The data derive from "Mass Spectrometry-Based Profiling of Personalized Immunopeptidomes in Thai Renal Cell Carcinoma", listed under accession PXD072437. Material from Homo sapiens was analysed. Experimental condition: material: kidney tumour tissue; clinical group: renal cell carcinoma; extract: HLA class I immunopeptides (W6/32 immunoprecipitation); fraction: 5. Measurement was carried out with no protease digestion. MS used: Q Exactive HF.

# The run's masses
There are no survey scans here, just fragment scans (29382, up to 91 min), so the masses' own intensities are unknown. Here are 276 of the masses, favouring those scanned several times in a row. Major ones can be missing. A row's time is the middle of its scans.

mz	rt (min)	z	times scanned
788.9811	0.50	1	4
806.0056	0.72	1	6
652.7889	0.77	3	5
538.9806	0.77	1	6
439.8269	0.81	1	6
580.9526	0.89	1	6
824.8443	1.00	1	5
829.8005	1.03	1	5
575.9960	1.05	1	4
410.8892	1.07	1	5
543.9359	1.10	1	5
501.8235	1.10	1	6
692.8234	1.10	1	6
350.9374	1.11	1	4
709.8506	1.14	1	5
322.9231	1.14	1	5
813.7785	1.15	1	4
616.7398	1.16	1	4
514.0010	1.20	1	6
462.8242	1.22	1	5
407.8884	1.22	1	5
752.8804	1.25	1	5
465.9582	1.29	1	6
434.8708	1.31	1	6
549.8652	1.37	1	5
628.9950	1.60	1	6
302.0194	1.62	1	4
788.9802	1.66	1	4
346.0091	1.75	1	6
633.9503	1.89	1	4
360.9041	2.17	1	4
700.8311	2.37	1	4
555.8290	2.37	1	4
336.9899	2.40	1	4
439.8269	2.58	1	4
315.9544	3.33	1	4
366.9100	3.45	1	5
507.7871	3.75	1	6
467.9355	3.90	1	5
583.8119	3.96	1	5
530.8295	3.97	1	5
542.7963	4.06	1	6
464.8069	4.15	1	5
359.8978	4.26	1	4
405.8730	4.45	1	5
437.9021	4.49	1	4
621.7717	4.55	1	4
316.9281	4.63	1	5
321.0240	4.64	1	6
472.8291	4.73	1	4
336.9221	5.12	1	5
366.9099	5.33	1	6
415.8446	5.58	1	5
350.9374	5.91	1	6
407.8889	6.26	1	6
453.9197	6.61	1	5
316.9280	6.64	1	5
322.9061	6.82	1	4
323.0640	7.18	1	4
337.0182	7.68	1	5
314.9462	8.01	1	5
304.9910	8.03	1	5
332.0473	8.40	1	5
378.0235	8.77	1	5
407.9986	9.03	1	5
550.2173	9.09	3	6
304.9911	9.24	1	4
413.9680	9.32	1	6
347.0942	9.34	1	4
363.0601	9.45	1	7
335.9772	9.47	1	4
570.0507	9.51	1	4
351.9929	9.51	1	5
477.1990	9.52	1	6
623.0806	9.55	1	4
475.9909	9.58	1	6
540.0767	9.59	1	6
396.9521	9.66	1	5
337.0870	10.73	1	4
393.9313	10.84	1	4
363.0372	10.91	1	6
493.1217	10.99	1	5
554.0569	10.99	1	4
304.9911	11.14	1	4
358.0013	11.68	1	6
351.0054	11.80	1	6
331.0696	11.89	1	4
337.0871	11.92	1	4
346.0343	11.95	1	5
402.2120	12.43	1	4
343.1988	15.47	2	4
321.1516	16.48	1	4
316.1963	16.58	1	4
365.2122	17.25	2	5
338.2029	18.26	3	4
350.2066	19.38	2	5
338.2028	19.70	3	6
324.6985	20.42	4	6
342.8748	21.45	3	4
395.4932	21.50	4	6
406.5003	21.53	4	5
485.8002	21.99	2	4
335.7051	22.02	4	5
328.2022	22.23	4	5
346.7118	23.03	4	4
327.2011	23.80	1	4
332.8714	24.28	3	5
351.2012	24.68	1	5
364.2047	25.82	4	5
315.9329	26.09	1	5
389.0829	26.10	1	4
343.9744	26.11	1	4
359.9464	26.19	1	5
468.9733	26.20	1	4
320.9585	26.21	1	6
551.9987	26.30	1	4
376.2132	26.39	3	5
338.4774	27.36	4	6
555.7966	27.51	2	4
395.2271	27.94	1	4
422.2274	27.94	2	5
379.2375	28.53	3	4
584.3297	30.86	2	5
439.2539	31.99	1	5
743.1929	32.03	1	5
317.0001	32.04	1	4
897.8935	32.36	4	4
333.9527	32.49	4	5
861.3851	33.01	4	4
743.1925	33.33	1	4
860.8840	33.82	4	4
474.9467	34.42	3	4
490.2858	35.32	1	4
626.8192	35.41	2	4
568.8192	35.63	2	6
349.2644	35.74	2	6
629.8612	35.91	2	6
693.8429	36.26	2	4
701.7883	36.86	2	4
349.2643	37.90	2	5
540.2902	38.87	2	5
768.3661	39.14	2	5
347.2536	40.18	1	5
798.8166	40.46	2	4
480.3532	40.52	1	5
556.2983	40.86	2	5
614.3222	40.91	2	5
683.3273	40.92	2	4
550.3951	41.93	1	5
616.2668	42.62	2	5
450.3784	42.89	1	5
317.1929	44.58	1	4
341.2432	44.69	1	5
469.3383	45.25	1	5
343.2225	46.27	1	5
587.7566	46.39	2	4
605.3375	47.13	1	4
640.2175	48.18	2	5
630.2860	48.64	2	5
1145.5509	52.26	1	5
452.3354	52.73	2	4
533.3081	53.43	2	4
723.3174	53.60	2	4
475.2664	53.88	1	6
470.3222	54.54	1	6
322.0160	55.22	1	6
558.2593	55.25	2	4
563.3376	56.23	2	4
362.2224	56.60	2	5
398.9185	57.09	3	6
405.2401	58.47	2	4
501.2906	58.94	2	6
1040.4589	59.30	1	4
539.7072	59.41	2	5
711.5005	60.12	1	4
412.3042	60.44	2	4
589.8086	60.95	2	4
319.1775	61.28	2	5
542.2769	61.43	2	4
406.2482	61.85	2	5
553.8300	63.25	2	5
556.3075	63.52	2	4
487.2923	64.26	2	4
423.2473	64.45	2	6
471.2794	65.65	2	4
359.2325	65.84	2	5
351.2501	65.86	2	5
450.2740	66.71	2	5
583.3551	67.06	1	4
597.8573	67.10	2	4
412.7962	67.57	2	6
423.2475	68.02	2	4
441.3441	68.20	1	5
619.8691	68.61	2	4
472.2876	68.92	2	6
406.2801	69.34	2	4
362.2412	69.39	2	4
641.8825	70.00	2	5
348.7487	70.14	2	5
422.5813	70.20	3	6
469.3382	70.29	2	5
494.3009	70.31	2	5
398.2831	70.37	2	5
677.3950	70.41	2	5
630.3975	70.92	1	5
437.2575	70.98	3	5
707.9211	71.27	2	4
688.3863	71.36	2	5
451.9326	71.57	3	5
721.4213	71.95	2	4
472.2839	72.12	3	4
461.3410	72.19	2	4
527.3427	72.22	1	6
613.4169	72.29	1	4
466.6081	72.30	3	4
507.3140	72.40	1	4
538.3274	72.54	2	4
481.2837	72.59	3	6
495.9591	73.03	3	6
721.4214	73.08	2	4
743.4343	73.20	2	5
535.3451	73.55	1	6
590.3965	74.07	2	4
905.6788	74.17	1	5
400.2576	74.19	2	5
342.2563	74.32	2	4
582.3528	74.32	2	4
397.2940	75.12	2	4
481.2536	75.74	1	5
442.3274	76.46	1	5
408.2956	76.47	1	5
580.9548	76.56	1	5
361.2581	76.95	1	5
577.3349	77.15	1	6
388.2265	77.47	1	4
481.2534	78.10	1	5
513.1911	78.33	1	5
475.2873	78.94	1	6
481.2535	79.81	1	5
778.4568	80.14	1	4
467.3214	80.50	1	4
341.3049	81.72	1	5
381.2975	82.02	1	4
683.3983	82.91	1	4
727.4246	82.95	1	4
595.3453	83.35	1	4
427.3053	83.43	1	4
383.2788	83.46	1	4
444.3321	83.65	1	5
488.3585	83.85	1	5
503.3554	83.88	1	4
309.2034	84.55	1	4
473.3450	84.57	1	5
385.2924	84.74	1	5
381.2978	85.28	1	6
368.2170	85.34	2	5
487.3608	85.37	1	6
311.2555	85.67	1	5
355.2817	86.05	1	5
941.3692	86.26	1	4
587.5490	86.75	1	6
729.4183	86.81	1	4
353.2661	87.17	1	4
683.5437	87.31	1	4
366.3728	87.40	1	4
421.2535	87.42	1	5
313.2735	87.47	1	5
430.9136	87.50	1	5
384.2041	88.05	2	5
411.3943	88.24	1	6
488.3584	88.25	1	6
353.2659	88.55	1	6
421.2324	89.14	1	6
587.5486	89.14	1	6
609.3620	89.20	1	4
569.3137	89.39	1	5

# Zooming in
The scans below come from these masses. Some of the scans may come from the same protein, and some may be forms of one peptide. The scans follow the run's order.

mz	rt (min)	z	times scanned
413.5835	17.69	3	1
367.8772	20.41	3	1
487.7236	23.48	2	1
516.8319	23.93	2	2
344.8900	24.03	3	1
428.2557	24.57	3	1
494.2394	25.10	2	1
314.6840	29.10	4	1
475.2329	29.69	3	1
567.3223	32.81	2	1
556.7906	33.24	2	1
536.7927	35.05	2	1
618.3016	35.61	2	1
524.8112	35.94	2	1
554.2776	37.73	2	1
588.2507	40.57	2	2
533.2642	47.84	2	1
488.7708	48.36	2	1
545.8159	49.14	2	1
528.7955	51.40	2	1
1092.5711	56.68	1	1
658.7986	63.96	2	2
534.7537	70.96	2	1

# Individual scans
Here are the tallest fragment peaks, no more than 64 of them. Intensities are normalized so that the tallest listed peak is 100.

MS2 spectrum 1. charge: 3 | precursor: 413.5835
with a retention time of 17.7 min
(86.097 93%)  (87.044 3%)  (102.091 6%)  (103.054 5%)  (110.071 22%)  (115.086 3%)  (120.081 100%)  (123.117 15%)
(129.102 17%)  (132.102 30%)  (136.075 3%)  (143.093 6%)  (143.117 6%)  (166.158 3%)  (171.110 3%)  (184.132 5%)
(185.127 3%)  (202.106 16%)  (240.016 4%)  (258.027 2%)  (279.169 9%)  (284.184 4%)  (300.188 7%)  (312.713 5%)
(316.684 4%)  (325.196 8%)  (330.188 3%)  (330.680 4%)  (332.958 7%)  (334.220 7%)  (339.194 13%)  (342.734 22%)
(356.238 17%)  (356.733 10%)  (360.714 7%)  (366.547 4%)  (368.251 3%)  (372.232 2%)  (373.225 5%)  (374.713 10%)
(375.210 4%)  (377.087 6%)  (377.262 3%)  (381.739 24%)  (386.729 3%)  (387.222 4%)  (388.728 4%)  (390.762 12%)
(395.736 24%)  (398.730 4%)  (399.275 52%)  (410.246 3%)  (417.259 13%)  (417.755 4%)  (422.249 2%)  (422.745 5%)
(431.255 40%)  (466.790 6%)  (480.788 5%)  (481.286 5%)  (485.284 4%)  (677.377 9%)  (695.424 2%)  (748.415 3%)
Interpreted peaks: 86.097 (imm(L/I)), 110.071 (imm(H)), 120.081 (imm(F)), 132.102 (y1), 143.117 (int(AV-CO)), 171.110 (int(AV)), 185.127 (int(LA)), 279.169 (y2), 325.196 (int(RPA)), 330.188 (b6-H2O^2), 330.680 (b6-NH3^2), 339.194 (b6^2), 372.232 (b3), 386.729 (b7-H2O^2), 387.222 (b7-NH3^2), 395.736 (b7^2), 422.249 (b8-H2O^2), 422.745 (b8-NH3^2), 431.255 (b8^2), 480.788 (b9^2), 481.286 (b9^2 iso1), 677.377 (b6)
Call: KSRPAHLAVFL
Est. probability: 99%

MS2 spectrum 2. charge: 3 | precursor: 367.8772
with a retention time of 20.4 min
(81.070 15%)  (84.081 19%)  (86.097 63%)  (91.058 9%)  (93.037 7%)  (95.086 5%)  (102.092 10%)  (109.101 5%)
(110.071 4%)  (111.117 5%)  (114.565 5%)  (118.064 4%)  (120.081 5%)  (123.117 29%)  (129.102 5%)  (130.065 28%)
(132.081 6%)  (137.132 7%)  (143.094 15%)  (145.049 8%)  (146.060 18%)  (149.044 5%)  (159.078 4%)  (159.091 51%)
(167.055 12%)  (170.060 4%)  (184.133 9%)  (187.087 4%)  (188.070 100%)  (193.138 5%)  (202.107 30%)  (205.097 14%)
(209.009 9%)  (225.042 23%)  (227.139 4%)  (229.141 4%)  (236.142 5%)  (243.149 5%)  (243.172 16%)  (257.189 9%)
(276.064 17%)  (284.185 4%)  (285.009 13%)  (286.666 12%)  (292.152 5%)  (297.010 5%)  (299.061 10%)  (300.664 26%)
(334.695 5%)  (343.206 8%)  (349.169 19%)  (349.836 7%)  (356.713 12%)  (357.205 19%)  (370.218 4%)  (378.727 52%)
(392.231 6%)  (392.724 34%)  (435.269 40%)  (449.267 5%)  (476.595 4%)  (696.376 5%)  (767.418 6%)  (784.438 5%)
Interpreted peaks: 86.097 (imm(L/I)), 159.078 (b2), 159.091 (imm(W)), 187.087 (y1-H2O), 205.097 (y1), 227.139 (b4-H2O^2), 236.142 (b4^2), 292.152 (b5-NH3^2), 300.664 (b5^2), 357.205 (b6^2), 392.724 (b7^2), 449.267 (b8^2), 696.376 (b6-NH3), 767.418 (b7-NH3), 784.438 (b7)
Call: SARREIALW
Est. probability: 99%

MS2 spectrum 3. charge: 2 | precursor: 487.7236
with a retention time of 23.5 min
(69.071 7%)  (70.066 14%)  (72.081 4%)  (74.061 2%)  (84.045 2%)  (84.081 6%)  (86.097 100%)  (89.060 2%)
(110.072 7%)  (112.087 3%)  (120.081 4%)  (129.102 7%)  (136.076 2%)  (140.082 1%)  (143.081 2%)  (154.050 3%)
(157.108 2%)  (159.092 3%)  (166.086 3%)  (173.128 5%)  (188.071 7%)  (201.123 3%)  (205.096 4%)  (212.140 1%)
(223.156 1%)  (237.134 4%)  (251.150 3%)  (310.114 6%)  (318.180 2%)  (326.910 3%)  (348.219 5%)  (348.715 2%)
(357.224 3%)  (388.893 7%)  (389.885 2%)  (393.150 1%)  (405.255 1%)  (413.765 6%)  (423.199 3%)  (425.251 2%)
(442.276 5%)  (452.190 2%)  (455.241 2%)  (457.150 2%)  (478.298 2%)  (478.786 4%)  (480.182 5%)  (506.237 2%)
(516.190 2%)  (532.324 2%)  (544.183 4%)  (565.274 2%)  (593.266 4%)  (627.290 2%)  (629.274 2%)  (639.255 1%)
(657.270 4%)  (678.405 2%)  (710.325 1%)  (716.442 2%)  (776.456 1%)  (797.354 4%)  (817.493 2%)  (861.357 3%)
Interpreted peaks: 86.097 (imm(L/I)), 110.072 (imm(H)), 159.092 (imm(W)), 173.128 (a2), 201.123 (b2), 205.096 (y1), 223.156 (int(HL-CO)), 251.150 (int(HL)), 310.114 (int(GDH)), 318.180 (y2), 423.199 (int(GDHL)), 455.241 (y3), 457.150 (int(M[+15.9949]GDH)), 593.266 (b6-CH4SO), 627.290 (y5), 629.274 (a6), 639.255 (b6-H2O), 657.270 (b6), 710.325 (y6-CH4SO), 797.354 (y7-CH4SO), 861.357 (y7)
Call: ISM[+15.9949]GDHLW
Est. probability: 99%

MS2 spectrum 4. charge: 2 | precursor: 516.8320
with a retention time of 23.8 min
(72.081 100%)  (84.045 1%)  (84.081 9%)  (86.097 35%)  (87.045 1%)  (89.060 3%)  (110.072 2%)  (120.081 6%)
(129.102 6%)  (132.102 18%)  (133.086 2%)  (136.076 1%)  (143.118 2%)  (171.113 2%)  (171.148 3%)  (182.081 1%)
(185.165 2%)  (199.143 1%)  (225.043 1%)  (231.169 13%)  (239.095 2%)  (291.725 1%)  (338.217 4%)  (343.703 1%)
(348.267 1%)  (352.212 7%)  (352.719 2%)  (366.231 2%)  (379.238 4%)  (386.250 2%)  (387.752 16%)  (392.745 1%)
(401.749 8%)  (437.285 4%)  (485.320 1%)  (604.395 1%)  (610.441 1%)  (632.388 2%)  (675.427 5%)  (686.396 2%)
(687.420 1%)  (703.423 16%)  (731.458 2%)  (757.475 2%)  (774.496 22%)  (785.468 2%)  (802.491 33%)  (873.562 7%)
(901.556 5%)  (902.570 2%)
Interpreted peaks: 72.081 (imm(V)), 84.081 (imm(K-NH3)), 86.097 (imm(L/I)), 120.081 (imm(F)), 132.102 (y1), 143.118 (int(AV-CO)), 171.113 (int(AV)), 171.148 (int(VV-CO)), 199.143 (int(VV)), 231.169 (y2), 343.703 (b6-NH3^2), 352.212 (b6^2), 386.250 (b3), 392.745 (b7-H2O^2), 401.749 (b7^2), 485.320 (b4), 604.395 (a5), 632.388 (b5), 675.427 (a6), 686.396 (b6-NH3), 703.423 (b6), 774.496 (a7), 785.468 (b7-NH3), 802.491 (b7), 873.562 (a8), 901.556 (b8)
Call: KTRVFAVVI
Est. probability: 99%

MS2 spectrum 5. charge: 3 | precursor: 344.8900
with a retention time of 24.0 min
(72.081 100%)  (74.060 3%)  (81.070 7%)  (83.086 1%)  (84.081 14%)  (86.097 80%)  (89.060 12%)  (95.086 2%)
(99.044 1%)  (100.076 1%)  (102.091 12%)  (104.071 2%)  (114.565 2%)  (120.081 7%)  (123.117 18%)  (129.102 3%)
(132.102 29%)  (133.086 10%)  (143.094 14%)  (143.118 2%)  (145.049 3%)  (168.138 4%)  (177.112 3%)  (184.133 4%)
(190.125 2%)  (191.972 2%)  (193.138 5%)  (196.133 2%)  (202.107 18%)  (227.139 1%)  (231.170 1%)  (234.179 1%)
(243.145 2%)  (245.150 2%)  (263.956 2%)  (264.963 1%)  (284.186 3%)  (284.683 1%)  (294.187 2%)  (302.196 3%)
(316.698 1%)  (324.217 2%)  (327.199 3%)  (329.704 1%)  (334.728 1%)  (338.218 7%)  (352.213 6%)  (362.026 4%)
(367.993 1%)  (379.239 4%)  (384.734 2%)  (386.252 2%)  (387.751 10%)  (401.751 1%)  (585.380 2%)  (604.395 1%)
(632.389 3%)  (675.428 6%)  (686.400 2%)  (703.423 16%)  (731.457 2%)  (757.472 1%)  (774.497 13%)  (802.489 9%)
Same neutral mass as scan 4, at another charge and at about the same time. Recurring here: that scan's b3, b5, b6, b6^2, b7, b7^2, y1 and y2.
Interpreted peaks: 72.081 (imm(V)), 74.060 (imm(T)), 84.081 (imm(K-NH3)), 86.097 (imm(L/I)), 120.081 (imm(F)), 132.102 (y1), 231.170 (y2), 316.698 (b5^2), 352.213 (b6^2), 386.252 (b3), 401.751 (b7^2), 604.395 (a5), 632.389 (b5), 675.428 (a6), 686.400 (b6-NH3), 703.423 (b6), 774.497 (a7), 802.489 (b7)
Call: KTRVFAVVI
Est. probability: 98%

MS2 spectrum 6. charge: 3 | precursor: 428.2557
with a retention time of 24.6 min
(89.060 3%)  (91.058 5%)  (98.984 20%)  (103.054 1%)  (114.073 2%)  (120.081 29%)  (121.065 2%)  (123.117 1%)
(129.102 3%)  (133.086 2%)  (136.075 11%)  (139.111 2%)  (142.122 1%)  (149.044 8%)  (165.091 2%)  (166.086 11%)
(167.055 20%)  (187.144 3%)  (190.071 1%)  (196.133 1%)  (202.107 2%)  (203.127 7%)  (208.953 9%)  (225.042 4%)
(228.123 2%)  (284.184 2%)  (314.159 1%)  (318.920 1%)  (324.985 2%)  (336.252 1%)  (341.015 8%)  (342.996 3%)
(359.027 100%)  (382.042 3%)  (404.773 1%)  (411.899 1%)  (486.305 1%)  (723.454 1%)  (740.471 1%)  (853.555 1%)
Interpreted peaks: 120.081 (imm(F)), 136.075 (imm(Y)), 166.086 (y1), 187.144 (a2), 853.555 (b7)
Call: ITKRLLQYTF
Est. probability: 60%

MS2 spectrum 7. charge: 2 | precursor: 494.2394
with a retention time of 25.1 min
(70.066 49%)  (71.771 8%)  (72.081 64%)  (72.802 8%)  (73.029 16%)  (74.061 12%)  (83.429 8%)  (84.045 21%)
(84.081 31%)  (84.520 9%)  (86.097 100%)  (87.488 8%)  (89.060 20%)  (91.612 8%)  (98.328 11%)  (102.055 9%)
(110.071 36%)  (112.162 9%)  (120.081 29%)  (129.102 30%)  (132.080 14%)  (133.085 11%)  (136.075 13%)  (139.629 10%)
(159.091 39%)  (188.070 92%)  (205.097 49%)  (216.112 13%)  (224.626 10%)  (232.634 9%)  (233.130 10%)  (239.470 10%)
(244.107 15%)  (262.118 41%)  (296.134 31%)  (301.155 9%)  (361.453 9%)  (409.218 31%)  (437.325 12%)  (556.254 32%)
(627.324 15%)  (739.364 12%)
Interpreted peaks: 72.081 (imm(V)), 86.097 (imm(L/I)), 110.071 (imm(H)), 159.091 (imm(W)), 205.097 (y1), 244.107 (y2-H2O), 262.118 (y2), 296.134 (b3), 409.218 (b4), 556.254 (b5)
Call: SAHLM[+15.9949]VAGW
Est. probability: 99%

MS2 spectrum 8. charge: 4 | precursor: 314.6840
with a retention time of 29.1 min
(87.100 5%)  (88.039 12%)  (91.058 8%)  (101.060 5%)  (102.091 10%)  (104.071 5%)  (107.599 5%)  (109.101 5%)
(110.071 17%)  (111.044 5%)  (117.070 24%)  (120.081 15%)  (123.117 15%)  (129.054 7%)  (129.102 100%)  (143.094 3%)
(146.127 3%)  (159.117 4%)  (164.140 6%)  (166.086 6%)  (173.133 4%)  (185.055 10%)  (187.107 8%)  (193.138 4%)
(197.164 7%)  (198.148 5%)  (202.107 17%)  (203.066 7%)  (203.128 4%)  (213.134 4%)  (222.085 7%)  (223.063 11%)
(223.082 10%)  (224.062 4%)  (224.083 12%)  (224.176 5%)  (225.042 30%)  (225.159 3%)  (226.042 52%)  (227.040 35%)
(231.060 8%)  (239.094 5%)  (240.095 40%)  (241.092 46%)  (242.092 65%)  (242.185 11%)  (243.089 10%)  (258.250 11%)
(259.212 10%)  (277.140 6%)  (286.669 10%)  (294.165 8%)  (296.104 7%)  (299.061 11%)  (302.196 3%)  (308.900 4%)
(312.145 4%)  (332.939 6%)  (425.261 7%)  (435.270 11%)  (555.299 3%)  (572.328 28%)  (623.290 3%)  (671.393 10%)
Interpreted peaks: 88.039 (imm(D)), 110.071 (imm(H)), 120.081 (imm(F)), 166.086 (y1), 224.176 (b2-H2O), 225.159 (b2-NH3), 242.185 (b2), 286.669 (y4^2), 435.270 (y3), 555.299 (y4-NH3), 572.328 (y4), 671.393 (y5)
Call: KLIDDVHRLF
Est. probability: 90%

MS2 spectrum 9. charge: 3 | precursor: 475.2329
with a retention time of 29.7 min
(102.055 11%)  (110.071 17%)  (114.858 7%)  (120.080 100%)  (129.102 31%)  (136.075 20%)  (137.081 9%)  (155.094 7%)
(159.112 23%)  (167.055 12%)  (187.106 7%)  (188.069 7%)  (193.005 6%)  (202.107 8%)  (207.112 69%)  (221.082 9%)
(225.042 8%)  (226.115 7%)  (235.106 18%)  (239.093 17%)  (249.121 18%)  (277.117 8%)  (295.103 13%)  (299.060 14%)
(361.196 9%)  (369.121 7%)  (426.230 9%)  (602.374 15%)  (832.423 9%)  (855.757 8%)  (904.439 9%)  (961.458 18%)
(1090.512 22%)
Interpreted peaks: 102.055 (imm(E)), 120.080 (imm(F)), 159.112 (a2), 187.106 (b2), 361.196 (y2), 602.374 (y4), 832.423 (y6), 961.458 (y7), 1090.512 (y8)
Call: VSFEEDDKIRW
Est. probability: 99%

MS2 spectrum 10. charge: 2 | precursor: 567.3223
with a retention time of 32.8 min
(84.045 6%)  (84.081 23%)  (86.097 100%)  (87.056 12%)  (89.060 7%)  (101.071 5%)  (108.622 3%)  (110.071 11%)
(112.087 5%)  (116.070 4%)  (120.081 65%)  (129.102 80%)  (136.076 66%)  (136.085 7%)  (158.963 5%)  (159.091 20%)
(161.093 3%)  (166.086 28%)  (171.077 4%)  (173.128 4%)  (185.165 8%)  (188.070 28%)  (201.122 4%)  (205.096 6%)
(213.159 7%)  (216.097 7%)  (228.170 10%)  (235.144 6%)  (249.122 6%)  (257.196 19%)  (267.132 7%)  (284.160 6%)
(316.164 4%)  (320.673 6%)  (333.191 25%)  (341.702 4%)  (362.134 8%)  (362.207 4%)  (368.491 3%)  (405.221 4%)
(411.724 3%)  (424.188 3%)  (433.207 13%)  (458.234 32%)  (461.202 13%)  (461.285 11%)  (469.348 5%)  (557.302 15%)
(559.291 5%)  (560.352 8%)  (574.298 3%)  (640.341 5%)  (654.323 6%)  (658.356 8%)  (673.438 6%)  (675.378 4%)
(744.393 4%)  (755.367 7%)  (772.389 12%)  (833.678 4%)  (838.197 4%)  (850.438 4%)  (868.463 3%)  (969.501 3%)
Interpreted peaks: 84.045 (a1), 84.081 (imm(K-NH3)), 86.097 (imm(L/I)), 101.071 (imm(Q)), 136.076 (imm(Y)), 159.091 (imm(W)), 171.077 (a2), 205.096 (y1), 316.164 (y2-NH3), 333.191 (y2), 362.134 (b3), 433.207 (a4), 461.202 (b4), 461.285 (y3), 469.348 (int(LVKK)), 560.352 (y4), 673.438 (y5)
Call: [-17.0265]-QSYVLVKKW
Est. probability: 99%

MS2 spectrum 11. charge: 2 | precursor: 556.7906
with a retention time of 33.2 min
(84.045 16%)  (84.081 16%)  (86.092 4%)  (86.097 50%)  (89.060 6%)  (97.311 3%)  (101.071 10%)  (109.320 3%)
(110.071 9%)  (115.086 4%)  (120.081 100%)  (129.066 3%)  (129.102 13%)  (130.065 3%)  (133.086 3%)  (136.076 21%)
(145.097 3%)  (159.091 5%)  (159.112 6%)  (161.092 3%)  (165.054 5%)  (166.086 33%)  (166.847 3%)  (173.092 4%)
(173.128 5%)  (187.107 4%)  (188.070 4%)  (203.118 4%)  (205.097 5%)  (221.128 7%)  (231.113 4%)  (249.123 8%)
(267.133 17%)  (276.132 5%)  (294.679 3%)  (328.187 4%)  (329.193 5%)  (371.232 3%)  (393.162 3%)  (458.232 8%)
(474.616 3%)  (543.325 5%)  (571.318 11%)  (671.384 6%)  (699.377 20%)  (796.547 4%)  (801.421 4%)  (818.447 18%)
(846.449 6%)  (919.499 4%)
Interpreted peaks: 84.045 (imm(E-H2O)), 86.097 (imm(L/I)), 101.071 (imm(Q)), 120.081 (imm(F)), 145.097 (a2), 166.086 (y1), 173.092 (b2), 249.123 (y2-H2O), 267.133 (y2), 276.132 (int(QF)), 329.193 (b3), 543.325 (a5), 571.318 (b5), 671.384 (a6), 699.377 (b6), 818.447 (a7), 846.449 (b7)
Call: ATRLEQFTF
Est. probability: 99%

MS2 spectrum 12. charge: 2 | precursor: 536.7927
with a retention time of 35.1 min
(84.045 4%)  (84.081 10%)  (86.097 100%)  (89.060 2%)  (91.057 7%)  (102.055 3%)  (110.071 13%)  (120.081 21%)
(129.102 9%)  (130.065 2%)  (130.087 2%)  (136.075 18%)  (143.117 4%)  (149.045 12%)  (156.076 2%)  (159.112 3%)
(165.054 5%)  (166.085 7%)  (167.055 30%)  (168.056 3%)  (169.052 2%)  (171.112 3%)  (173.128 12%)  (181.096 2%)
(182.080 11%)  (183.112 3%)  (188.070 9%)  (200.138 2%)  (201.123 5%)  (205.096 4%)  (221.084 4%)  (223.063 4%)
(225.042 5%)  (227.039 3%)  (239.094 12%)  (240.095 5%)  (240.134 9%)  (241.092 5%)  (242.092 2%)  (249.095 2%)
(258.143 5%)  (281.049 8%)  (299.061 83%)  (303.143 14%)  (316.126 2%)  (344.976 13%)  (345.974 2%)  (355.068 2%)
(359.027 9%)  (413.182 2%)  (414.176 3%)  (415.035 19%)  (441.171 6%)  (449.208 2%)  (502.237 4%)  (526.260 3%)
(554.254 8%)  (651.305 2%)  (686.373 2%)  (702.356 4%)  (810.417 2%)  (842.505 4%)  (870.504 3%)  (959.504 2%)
Interpreted peaks: 84.045 (imm(Q-NH3)), 86.097 (imm(L/I)), 110.071 (imm(H)), 120.081 (imm(F)), 166.085 (y1), 173.128 (a2), 183.112 (b2-H2O), 201.123 (b2), 240.134 (b3-H2O), 258.143 (b3), 303.143 (y2), 414.176 (y3-NH3), 502.237 (y4), 702.356 (y6)
Call: LSGLSIAQHF
Est. probability: 99%

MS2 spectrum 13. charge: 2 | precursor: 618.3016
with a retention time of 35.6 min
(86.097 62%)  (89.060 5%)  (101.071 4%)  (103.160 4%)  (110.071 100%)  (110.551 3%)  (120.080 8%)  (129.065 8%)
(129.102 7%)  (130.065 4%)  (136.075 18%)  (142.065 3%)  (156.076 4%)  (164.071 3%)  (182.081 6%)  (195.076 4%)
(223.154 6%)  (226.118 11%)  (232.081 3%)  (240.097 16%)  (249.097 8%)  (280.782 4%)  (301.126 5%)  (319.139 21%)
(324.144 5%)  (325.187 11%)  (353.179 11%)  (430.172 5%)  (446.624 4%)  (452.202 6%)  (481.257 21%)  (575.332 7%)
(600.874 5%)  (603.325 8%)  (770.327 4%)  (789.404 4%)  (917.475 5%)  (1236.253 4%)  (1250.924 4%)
Interpreted peaks: 86.097 (imm(L/I)), 101.071 (imm(Q)), 110.071 (imm(H)), 136.075 (imm(Y)), 164.071 (y1-H2O), 182.081 (y1), 240.097 (b2), 301.126 (y2-H2O), 319.139 (y2), 324.144 (int(HW)), 325.187 (a3), 353.179 (b3), 430.172 (y3-NH3), 452.202 (int(HWQ)), 575.332 (a5), 603.325 (b5), 770.327 (y5), 789.404 (b6), 917.475 (b7)
Call: [-17.0265]-QQILHWQHY
Est. probability: 99%

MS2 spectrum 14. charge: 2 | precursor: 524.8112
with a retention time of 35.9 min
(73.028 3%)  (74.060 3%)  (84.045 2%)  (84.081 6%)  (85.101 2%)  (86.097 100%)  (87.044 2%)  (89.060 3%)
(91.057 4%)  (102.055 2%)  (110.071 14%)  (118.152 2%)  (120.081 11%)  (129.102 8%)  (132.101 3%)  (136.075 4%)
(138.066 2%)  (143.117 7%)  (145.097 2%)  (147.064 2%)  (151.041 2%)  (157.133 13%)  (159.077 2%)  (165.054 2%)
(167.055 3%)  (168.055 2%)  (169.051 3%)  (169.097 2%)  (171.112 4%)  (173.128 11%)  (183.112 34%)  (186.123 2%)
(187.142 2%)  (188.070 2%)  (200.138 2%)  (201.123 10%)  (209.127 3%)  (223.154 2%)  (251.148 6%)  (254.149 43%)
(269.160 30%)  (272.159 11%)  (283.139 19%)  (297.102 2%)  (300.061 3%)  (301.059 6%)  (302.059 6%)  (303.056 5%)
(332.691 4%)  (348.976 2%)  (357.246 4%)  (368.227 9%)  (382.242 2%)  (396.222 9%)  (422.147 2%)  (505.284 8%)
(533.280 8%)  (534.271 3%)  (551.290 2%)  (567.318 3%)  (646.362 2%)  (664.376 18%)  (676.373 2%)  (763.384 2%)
Interpreted peaks: 86.097 (imm(L/I)), 110.071 (imm(H)), 132.101 (y1), 159.077 (int(SA)), 169.097 (int(PA)), 173.128 (a2), 183.112 (b2-H2O), 201.123 (b2), 251.148 (y2-H2O), 254.149 (b3-H2O), 269.160 (y2), 272.159 (b3), 283.139 (int(PAN)), 332.691 (y6^2), 382.242 (y3), 396.222 (int(IPAN)), 533.280 (int(PANIH)), 567.318 (y5), 664.376 (y6)
Call: ISAIPANIHI
Est. probability: 99%

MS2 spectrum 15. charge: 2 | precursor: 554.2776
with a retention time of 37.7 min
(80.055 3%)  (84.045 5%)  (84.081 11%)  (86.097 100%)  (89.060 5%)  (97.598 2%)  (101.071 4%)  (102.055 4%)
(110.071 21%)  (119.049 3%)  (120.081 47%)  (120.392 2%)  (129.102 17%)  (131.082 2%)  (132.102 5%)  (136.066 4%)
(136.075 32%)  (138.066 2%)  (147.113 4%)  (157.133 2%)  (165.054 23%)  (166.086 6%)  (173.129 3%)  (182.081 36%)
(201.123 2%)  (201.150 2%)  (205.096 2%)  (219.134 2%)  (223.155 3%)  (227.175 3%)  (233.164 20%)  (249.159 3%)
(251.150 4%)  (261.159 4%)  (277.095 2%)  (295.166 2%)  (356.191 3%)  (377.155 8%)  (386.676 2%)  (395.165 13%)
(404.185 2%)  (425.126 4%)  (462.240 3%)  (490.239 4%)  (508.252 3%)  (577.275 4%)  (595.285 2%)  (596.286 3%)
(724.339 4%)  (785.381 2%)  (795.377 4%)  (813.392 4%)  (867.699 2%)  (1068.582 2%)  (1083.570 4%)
Interpreted peaks: 84.045 (imm(E-H2O)), 86.097 (imm(L/I)), 101.071 (imm(Q)), 102.055 (a1), 110.071 (imm(H)), 120.081 (imm(F)), 136.075 (imm(Y)), 173.129 (int(IS-CO)), 182.081 (y1), 201.123 (int(IS)), 223.155 (int(HI-CO)), 251.150 (int(HI)), 295.166 (y2), 377.155 (b3-H2O), 395.165 (b3), 490.239 (b4-H2O), 508.252 (b4), 577.275 (b5-H2O), 595.285 (b5), 724.339 (b6-H2O), 795.377 (b7-H2O), 813.392 (b7)
Call: EQHISFALY
Est. probability: 99%

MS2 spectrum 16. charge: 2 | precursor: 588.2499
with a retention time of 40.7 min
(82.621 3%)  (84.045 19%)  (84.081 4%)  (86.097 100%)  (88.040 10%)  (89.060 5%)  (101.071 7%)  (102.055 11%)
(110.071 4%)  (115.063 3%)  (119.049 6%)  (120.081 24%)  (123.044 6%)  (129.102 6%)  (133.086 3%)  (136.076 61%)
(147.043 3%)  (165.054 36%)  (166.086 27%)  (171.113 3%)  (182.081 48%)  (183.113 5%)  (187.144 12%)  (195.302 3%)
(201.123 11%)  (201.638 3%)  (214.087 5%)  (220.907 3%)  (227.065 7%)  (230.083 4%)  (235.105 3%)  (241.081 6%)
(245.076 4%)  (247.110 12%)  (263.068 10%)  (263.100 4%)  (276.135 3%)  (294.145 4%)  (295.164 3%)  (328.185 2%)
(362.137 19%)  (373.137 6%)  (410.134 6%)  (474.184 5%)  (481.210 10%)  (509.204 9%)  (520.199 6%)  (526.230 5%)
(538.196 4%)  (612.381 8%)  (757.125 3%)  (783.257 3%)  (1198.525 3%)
Interpreted peaks: 84.045 (imm(E-H2O)), 86.097 (imm(L/I)), 88.040 (imm(D)), 101.071 (imm(Q)), 102.055 (imm(E)), 120.081 (imm(F)), 136.076 (imm(Y)), 182.081 (y1), 183.113 (b2-CH4SO), 227.065 (int(ED-H2O)), 235.105 (int(DF-CO)), 245.076 (int(ED)), 247.110 (b2), 263.068 (int(M[+15.9949]D)), 263.100 (int(DF)), 276.135 (int(FQ)), 295.164 (y2), 362.137 (b3), 373.137 (int(QED)), 410.134 (int(M[+15.9949]DF)), 481.210 (a4), 509.204 (b4), 520.199 (int(DFQE)), 538.196 (int(M[+15.9949]DFQ))
Call: VM[+15.9949]DFQEDLY
Est. probability: 99%

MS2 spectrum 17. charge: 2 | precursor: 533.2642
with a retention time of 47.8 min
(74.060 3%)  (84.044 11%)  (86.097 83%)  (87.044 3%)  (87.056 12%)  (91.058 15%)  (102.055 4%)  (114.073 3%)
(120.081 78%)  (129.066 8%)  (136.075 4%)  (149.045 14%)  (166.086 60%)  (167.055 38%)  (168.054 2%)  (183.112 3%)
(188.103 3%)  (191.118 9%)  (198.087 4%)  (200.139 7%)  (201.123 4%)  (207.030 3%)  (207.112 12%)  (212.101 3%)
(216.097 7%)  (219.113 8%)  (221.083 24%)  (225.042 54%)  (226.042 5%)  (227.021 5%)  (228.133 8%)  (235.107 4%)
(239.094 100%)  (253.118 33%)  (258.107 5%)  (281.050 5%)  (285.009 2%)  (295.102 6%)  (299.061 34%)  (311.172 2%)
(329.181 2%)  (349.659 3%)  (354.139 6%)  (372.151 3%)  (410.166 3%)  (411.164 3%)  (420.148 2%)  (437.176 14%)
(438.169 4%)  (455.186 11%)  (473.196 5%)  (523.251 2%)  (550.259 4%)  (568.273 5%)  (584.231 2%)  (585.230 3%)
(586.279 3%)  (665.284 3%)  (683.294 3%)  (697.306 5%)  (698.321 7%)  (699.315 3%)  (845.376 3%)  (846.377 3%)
Interpreted peaks: 74.060 (imm(T)), 84.044 (imm(E-H2O)), 86.097 (imm(L/I)), 87.056 (imm(N)), 102.055 (a1), 120.081 (imm(F)), 166.086 (y1), 235.107 (y2-H2O), 253.118 (y2), 258.107 (b2), 311.172 (int(NTL-H2O)), 329.181 (int(NTL)), 354.139 (b3-H2O), 372.151 (b3), 455.186 (b4-H2O), 473.196 (b4), 568.273 (b5-H2O), 586.279 (b5), 683.294 (b6-NH3)
Call: EQNTLNISF
Est. probability: 99%

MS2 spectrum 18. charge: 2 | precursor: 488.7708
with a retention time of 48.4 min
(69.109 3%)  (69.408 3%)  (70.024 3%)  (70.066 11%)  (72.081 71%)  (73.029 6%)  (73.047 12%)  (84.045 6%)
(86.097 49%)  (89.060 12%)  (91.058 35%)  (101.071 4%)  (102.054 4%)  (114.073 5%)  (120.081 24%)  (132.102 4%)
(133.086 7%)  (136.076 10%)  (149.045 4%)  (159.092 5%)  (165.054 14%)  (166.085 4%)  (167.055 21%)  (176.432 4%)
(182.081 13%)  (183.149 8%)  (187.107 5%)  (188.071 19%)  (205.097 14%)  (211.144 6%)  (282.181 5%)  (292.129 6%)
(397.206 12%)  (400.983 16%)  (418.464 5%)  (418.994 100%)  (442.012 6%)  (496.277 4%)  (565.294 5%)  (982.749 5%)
Interpreted peaks: 70.066 (imm(P)), 72.081 (imm(V)), 86.097 (imm(L/I)), 136.076 (imm(Y)), 182.081 (y1), 183.149 (a2), 211.144 (b2), 282.181 (b3), 397.206 (b4), 496.277 (b5), 565.294 (b6-H2O)
Call: PIADVSIVY
Est. probability: 99%

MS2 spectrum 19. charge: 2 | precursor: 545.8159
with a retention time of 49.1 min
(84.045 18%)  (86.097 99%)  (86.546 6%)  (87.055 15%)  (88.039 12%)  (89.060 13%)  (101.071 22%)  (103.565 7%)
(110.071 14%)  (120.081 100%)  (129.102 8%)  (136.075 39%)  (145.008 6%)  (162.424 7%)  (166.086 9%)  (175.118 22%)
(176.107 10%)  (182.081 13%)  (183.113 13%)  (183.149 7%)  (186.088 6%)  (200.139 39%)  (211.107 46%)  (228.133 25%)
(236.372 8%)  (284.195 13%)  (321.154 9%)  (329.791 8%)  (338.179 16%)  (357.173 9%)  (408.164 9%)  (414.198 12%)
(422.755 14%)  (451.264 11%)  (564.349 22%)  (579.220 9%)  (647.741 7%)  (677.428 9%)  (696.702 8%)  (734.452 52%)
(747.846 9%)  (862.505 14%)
Interpreted peaks: 84.045 (imm(E-H2O)), 86.097 (imm(L/I)), 87.055 (imm(N)), 136.075 (imm(Y)), 182.081 (y1), 284.195 (int(GII)), 321.154 (y2-NH3), 338.179 (y2), 357.173 (b3), 414.198 (b4), 451.264 (y3), 564.349 (y4), 677.428 (y5), 734.452 (y6)
Call: ELNGIIIRY
Est. probability: 99%

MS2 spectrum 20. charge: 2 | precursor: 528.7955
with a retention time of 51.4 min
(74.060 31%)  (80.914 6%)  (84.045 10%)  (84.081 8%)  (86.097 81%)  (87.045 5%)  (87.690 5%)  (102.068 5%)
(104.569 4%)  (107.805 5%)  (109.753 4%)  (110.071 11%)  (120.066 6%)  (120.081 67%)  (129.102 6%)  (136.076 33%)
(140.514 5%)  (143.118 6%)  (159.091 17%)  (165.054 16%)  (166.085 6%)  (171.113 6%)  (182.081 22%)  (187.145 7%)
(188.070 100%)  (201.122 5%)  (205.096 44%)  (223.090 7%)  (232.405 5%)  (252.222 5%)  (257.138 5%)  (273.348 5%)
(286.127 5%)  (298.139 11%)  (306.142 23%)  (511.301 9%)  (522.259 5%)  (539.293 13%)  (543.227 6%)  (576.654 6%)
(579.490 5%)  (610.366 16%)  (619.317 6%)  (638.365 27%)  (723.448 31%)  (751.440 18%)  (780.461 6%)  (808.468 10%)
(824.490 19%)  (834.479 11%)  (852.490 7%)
Interpreted peaks: 74.060 (imm(T)), 84.045 (a1), 86.097 (imm(L/I)), 159.091 (imm(W)), 205.096 (y1), 306.142 (y2), 522.259 (b5-NH3), 539.293 (b5), 610.366 (a6), 638.365 (b6), 723.448 (a7), 751.440 (b7), 824.490 (a8), 834.479 (b8-H2O), 852.490 (b8)
Call: [-17.0265]-QARTVVLTW
Est. probability: 98%

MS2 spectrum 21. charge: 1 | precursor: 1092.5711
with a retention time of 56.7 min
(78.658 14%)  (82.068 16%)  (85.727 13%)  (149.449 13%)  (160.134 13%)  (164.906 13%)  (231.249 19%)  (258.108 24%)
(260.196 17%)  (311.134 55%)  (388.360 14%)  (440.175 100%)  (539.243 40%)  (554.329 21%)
Interpreted peaks: 258.108 (int(QE)), 260.196 (y2), 311.134 (b3), 440.175 (b4), 539.243 (b5), 554.329 (y4)
Call: [-17.0265]-QAQEVFFLK
Est. probability: 98%

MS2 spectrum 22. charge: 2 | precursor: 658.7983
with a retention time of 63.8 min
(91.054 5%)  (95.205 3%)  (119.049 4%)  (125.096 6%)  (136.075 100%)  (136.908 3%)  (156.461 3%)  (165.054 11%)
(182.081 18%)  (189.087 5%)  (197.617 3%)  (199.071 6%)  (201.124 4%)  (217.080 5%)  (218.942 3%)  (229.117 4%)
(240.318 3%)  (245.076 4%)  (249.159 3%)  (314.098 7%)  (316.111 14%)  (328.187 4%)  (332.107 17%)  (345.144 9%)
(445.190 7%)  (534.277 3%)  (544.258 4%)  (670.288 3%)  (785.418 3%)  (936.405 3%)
Interpreted peaks: 136.075 (imm(Y)), 182.081 (y1), 189.087 (a2), 199.071 (b2-H2O), 201.124 (int(DI-CO)), 217.080 (b2), 229.117 (int(DI)), 245.076 (int(DE)), 314.098 (b3-H2O), 316.111 (int(DEA)), 328.187 (int(DIV)), 332.107 (b3), 345.144 (y2), 445.190 (b4), 544.258 (b5)
Call: DTDIVDEAIYY
Est. probability: 99%

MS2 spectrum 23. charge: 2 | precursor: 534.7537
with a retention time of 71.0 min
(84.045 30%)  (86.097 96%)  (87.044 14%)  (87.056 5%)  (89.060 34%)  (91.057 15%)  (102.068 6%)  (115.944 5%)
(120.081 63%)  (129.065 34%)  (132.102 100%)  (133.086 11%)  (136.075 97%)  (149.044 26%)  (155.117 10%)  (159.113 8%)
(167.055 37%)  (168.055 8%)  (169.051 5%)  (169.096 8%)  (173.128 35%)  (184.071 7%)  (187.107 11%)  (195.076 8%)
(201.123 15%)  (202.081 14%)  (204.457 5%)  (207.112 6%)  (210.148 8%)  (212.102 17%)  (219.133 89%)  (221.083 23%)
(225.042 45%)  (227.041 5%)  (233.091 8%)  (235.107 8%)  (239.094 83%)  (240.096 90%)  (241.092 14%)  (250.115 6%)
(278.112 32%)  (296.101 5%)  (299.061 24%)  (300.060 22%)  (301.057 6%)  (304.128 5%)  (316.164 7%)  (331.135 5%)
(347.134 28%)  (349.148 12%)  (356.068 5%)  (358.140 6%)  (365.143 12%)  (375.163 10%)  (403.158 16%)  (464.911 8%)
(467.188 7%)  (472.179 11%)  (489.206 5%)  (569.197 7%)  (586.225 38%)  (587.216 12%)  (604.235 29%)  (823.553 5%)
Interpreted peaks: 84.045 (a1), 86.097 (imm(L/I)), 87.056 (imm(N)), 120.081 (imm(F)), 132.102 (y1), 136.075 (imm(Y)), 159.113 (int(VS-CO)), 169.096 (int(VS-H2O)), 184.071 (int(NS-H2O)), 187.107 (int(VS)), 201.123 (y2-H2O), 202.081 (int(NS)), 207.112 (int(SF-CO)), 212.102 (a2), 219.133 (y2), 235.107 (int(SF)), 240.096 (b2), 250.115 (int(YN-CO)), 278.112 (int(YN)), 347.134 (int(YNS-H2O)), 349.148 (int(NSF)), 365.143 (int(YNS)), 375.163 (a3), 403.158 (b3), 586.225 (b5-H2O), 587.216 (b5-NH3), 604.235 (b5)
Call: [-17.0265]-QQYNSFVSL
Est. probability: 99%

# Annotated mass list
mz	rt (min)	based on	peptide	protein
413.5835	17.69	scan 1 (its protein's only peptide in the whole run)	KSRPAHLAVFL	ARHGEF12 (rests on one peptide)
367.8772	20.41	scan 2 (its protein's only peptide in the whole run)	SARREIALW	NME3 (rests on one peptide)
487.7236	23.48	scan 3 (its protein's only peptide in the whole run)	ISM[+15.9949]GDHLW	GLUL (rests on one peptide)
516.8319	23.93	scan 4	KTRVFAVVI	COL6A2
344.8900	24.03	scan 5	KTRVFAVVI	COL6A2
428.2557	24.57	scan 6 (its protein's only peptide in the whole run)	ITKRLLQYTF (uncertain)	N4BP1, if the peptide is right (rests on one peptide)
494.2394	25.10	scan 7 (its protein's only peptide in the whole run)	SAHLM[+15.9949]VAGW	PSMB9 (rests on one peptide)
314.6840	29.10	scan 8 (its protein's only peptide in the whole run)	KLIDDVHRLF	SRPRA (rests on one peptide)
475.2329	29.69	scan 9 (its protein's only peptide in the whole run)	VSFEEDDKIRW	TM9SF2 (rests on one peptide)
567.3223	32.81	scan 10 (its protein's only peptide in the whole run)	[-17.0265]-QSYVLVKKW	SRP68 (rests on one peptide)
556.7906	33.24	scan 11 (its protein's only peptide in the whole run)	ATRLEQFTF	ACAN (rests on one peptide)
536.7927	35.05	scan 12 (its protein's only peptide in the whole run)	LSGLSIAQHF	FNTB (rests on one peptide)
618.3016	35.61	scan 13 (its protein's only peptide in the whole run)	[-17.0265]-QQILHWQHY	MED31 (rests on one peptide)
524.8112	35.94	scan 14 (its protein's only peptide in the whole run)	ISAIPANIHI	NMT1 (rests on one peptide)
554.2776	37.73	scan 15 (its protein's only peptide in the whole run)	EQHISFALY	NBPF9 (or a close relative) (rests on one peptide)
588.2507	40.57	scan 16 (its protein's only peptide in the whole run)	VM[+15.9949]DFQEDLY	AMIGO1 (rests on one peptide)
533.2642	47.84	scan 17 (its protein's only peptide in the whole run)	EQNTLNISF	GOLGA4 (rests on one peptide)
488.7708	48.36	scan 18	PIADVSIVY	TRA2B
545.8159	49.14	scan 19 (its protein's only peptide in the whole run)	ELNGIIIRY	USH2A (rests on one peptide)
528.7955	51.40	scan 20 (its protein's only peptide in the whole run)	[-17.0265]-QARTVVLTW	FNDC3A (rests on one peptide)
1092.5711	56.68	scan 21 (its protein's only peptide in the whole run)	[-17.0265]-QAQEVFFLK	PDCD6IP (rests on one peptide)
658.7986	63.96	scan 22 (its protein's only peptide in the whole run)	DTDIVDEAIYY	ARPC3 (rests on one peptide)
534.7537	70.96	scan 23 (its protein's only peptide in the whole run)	[-17.0265]-QQYNSFVSL	PRKAR1A (rests on one peptide)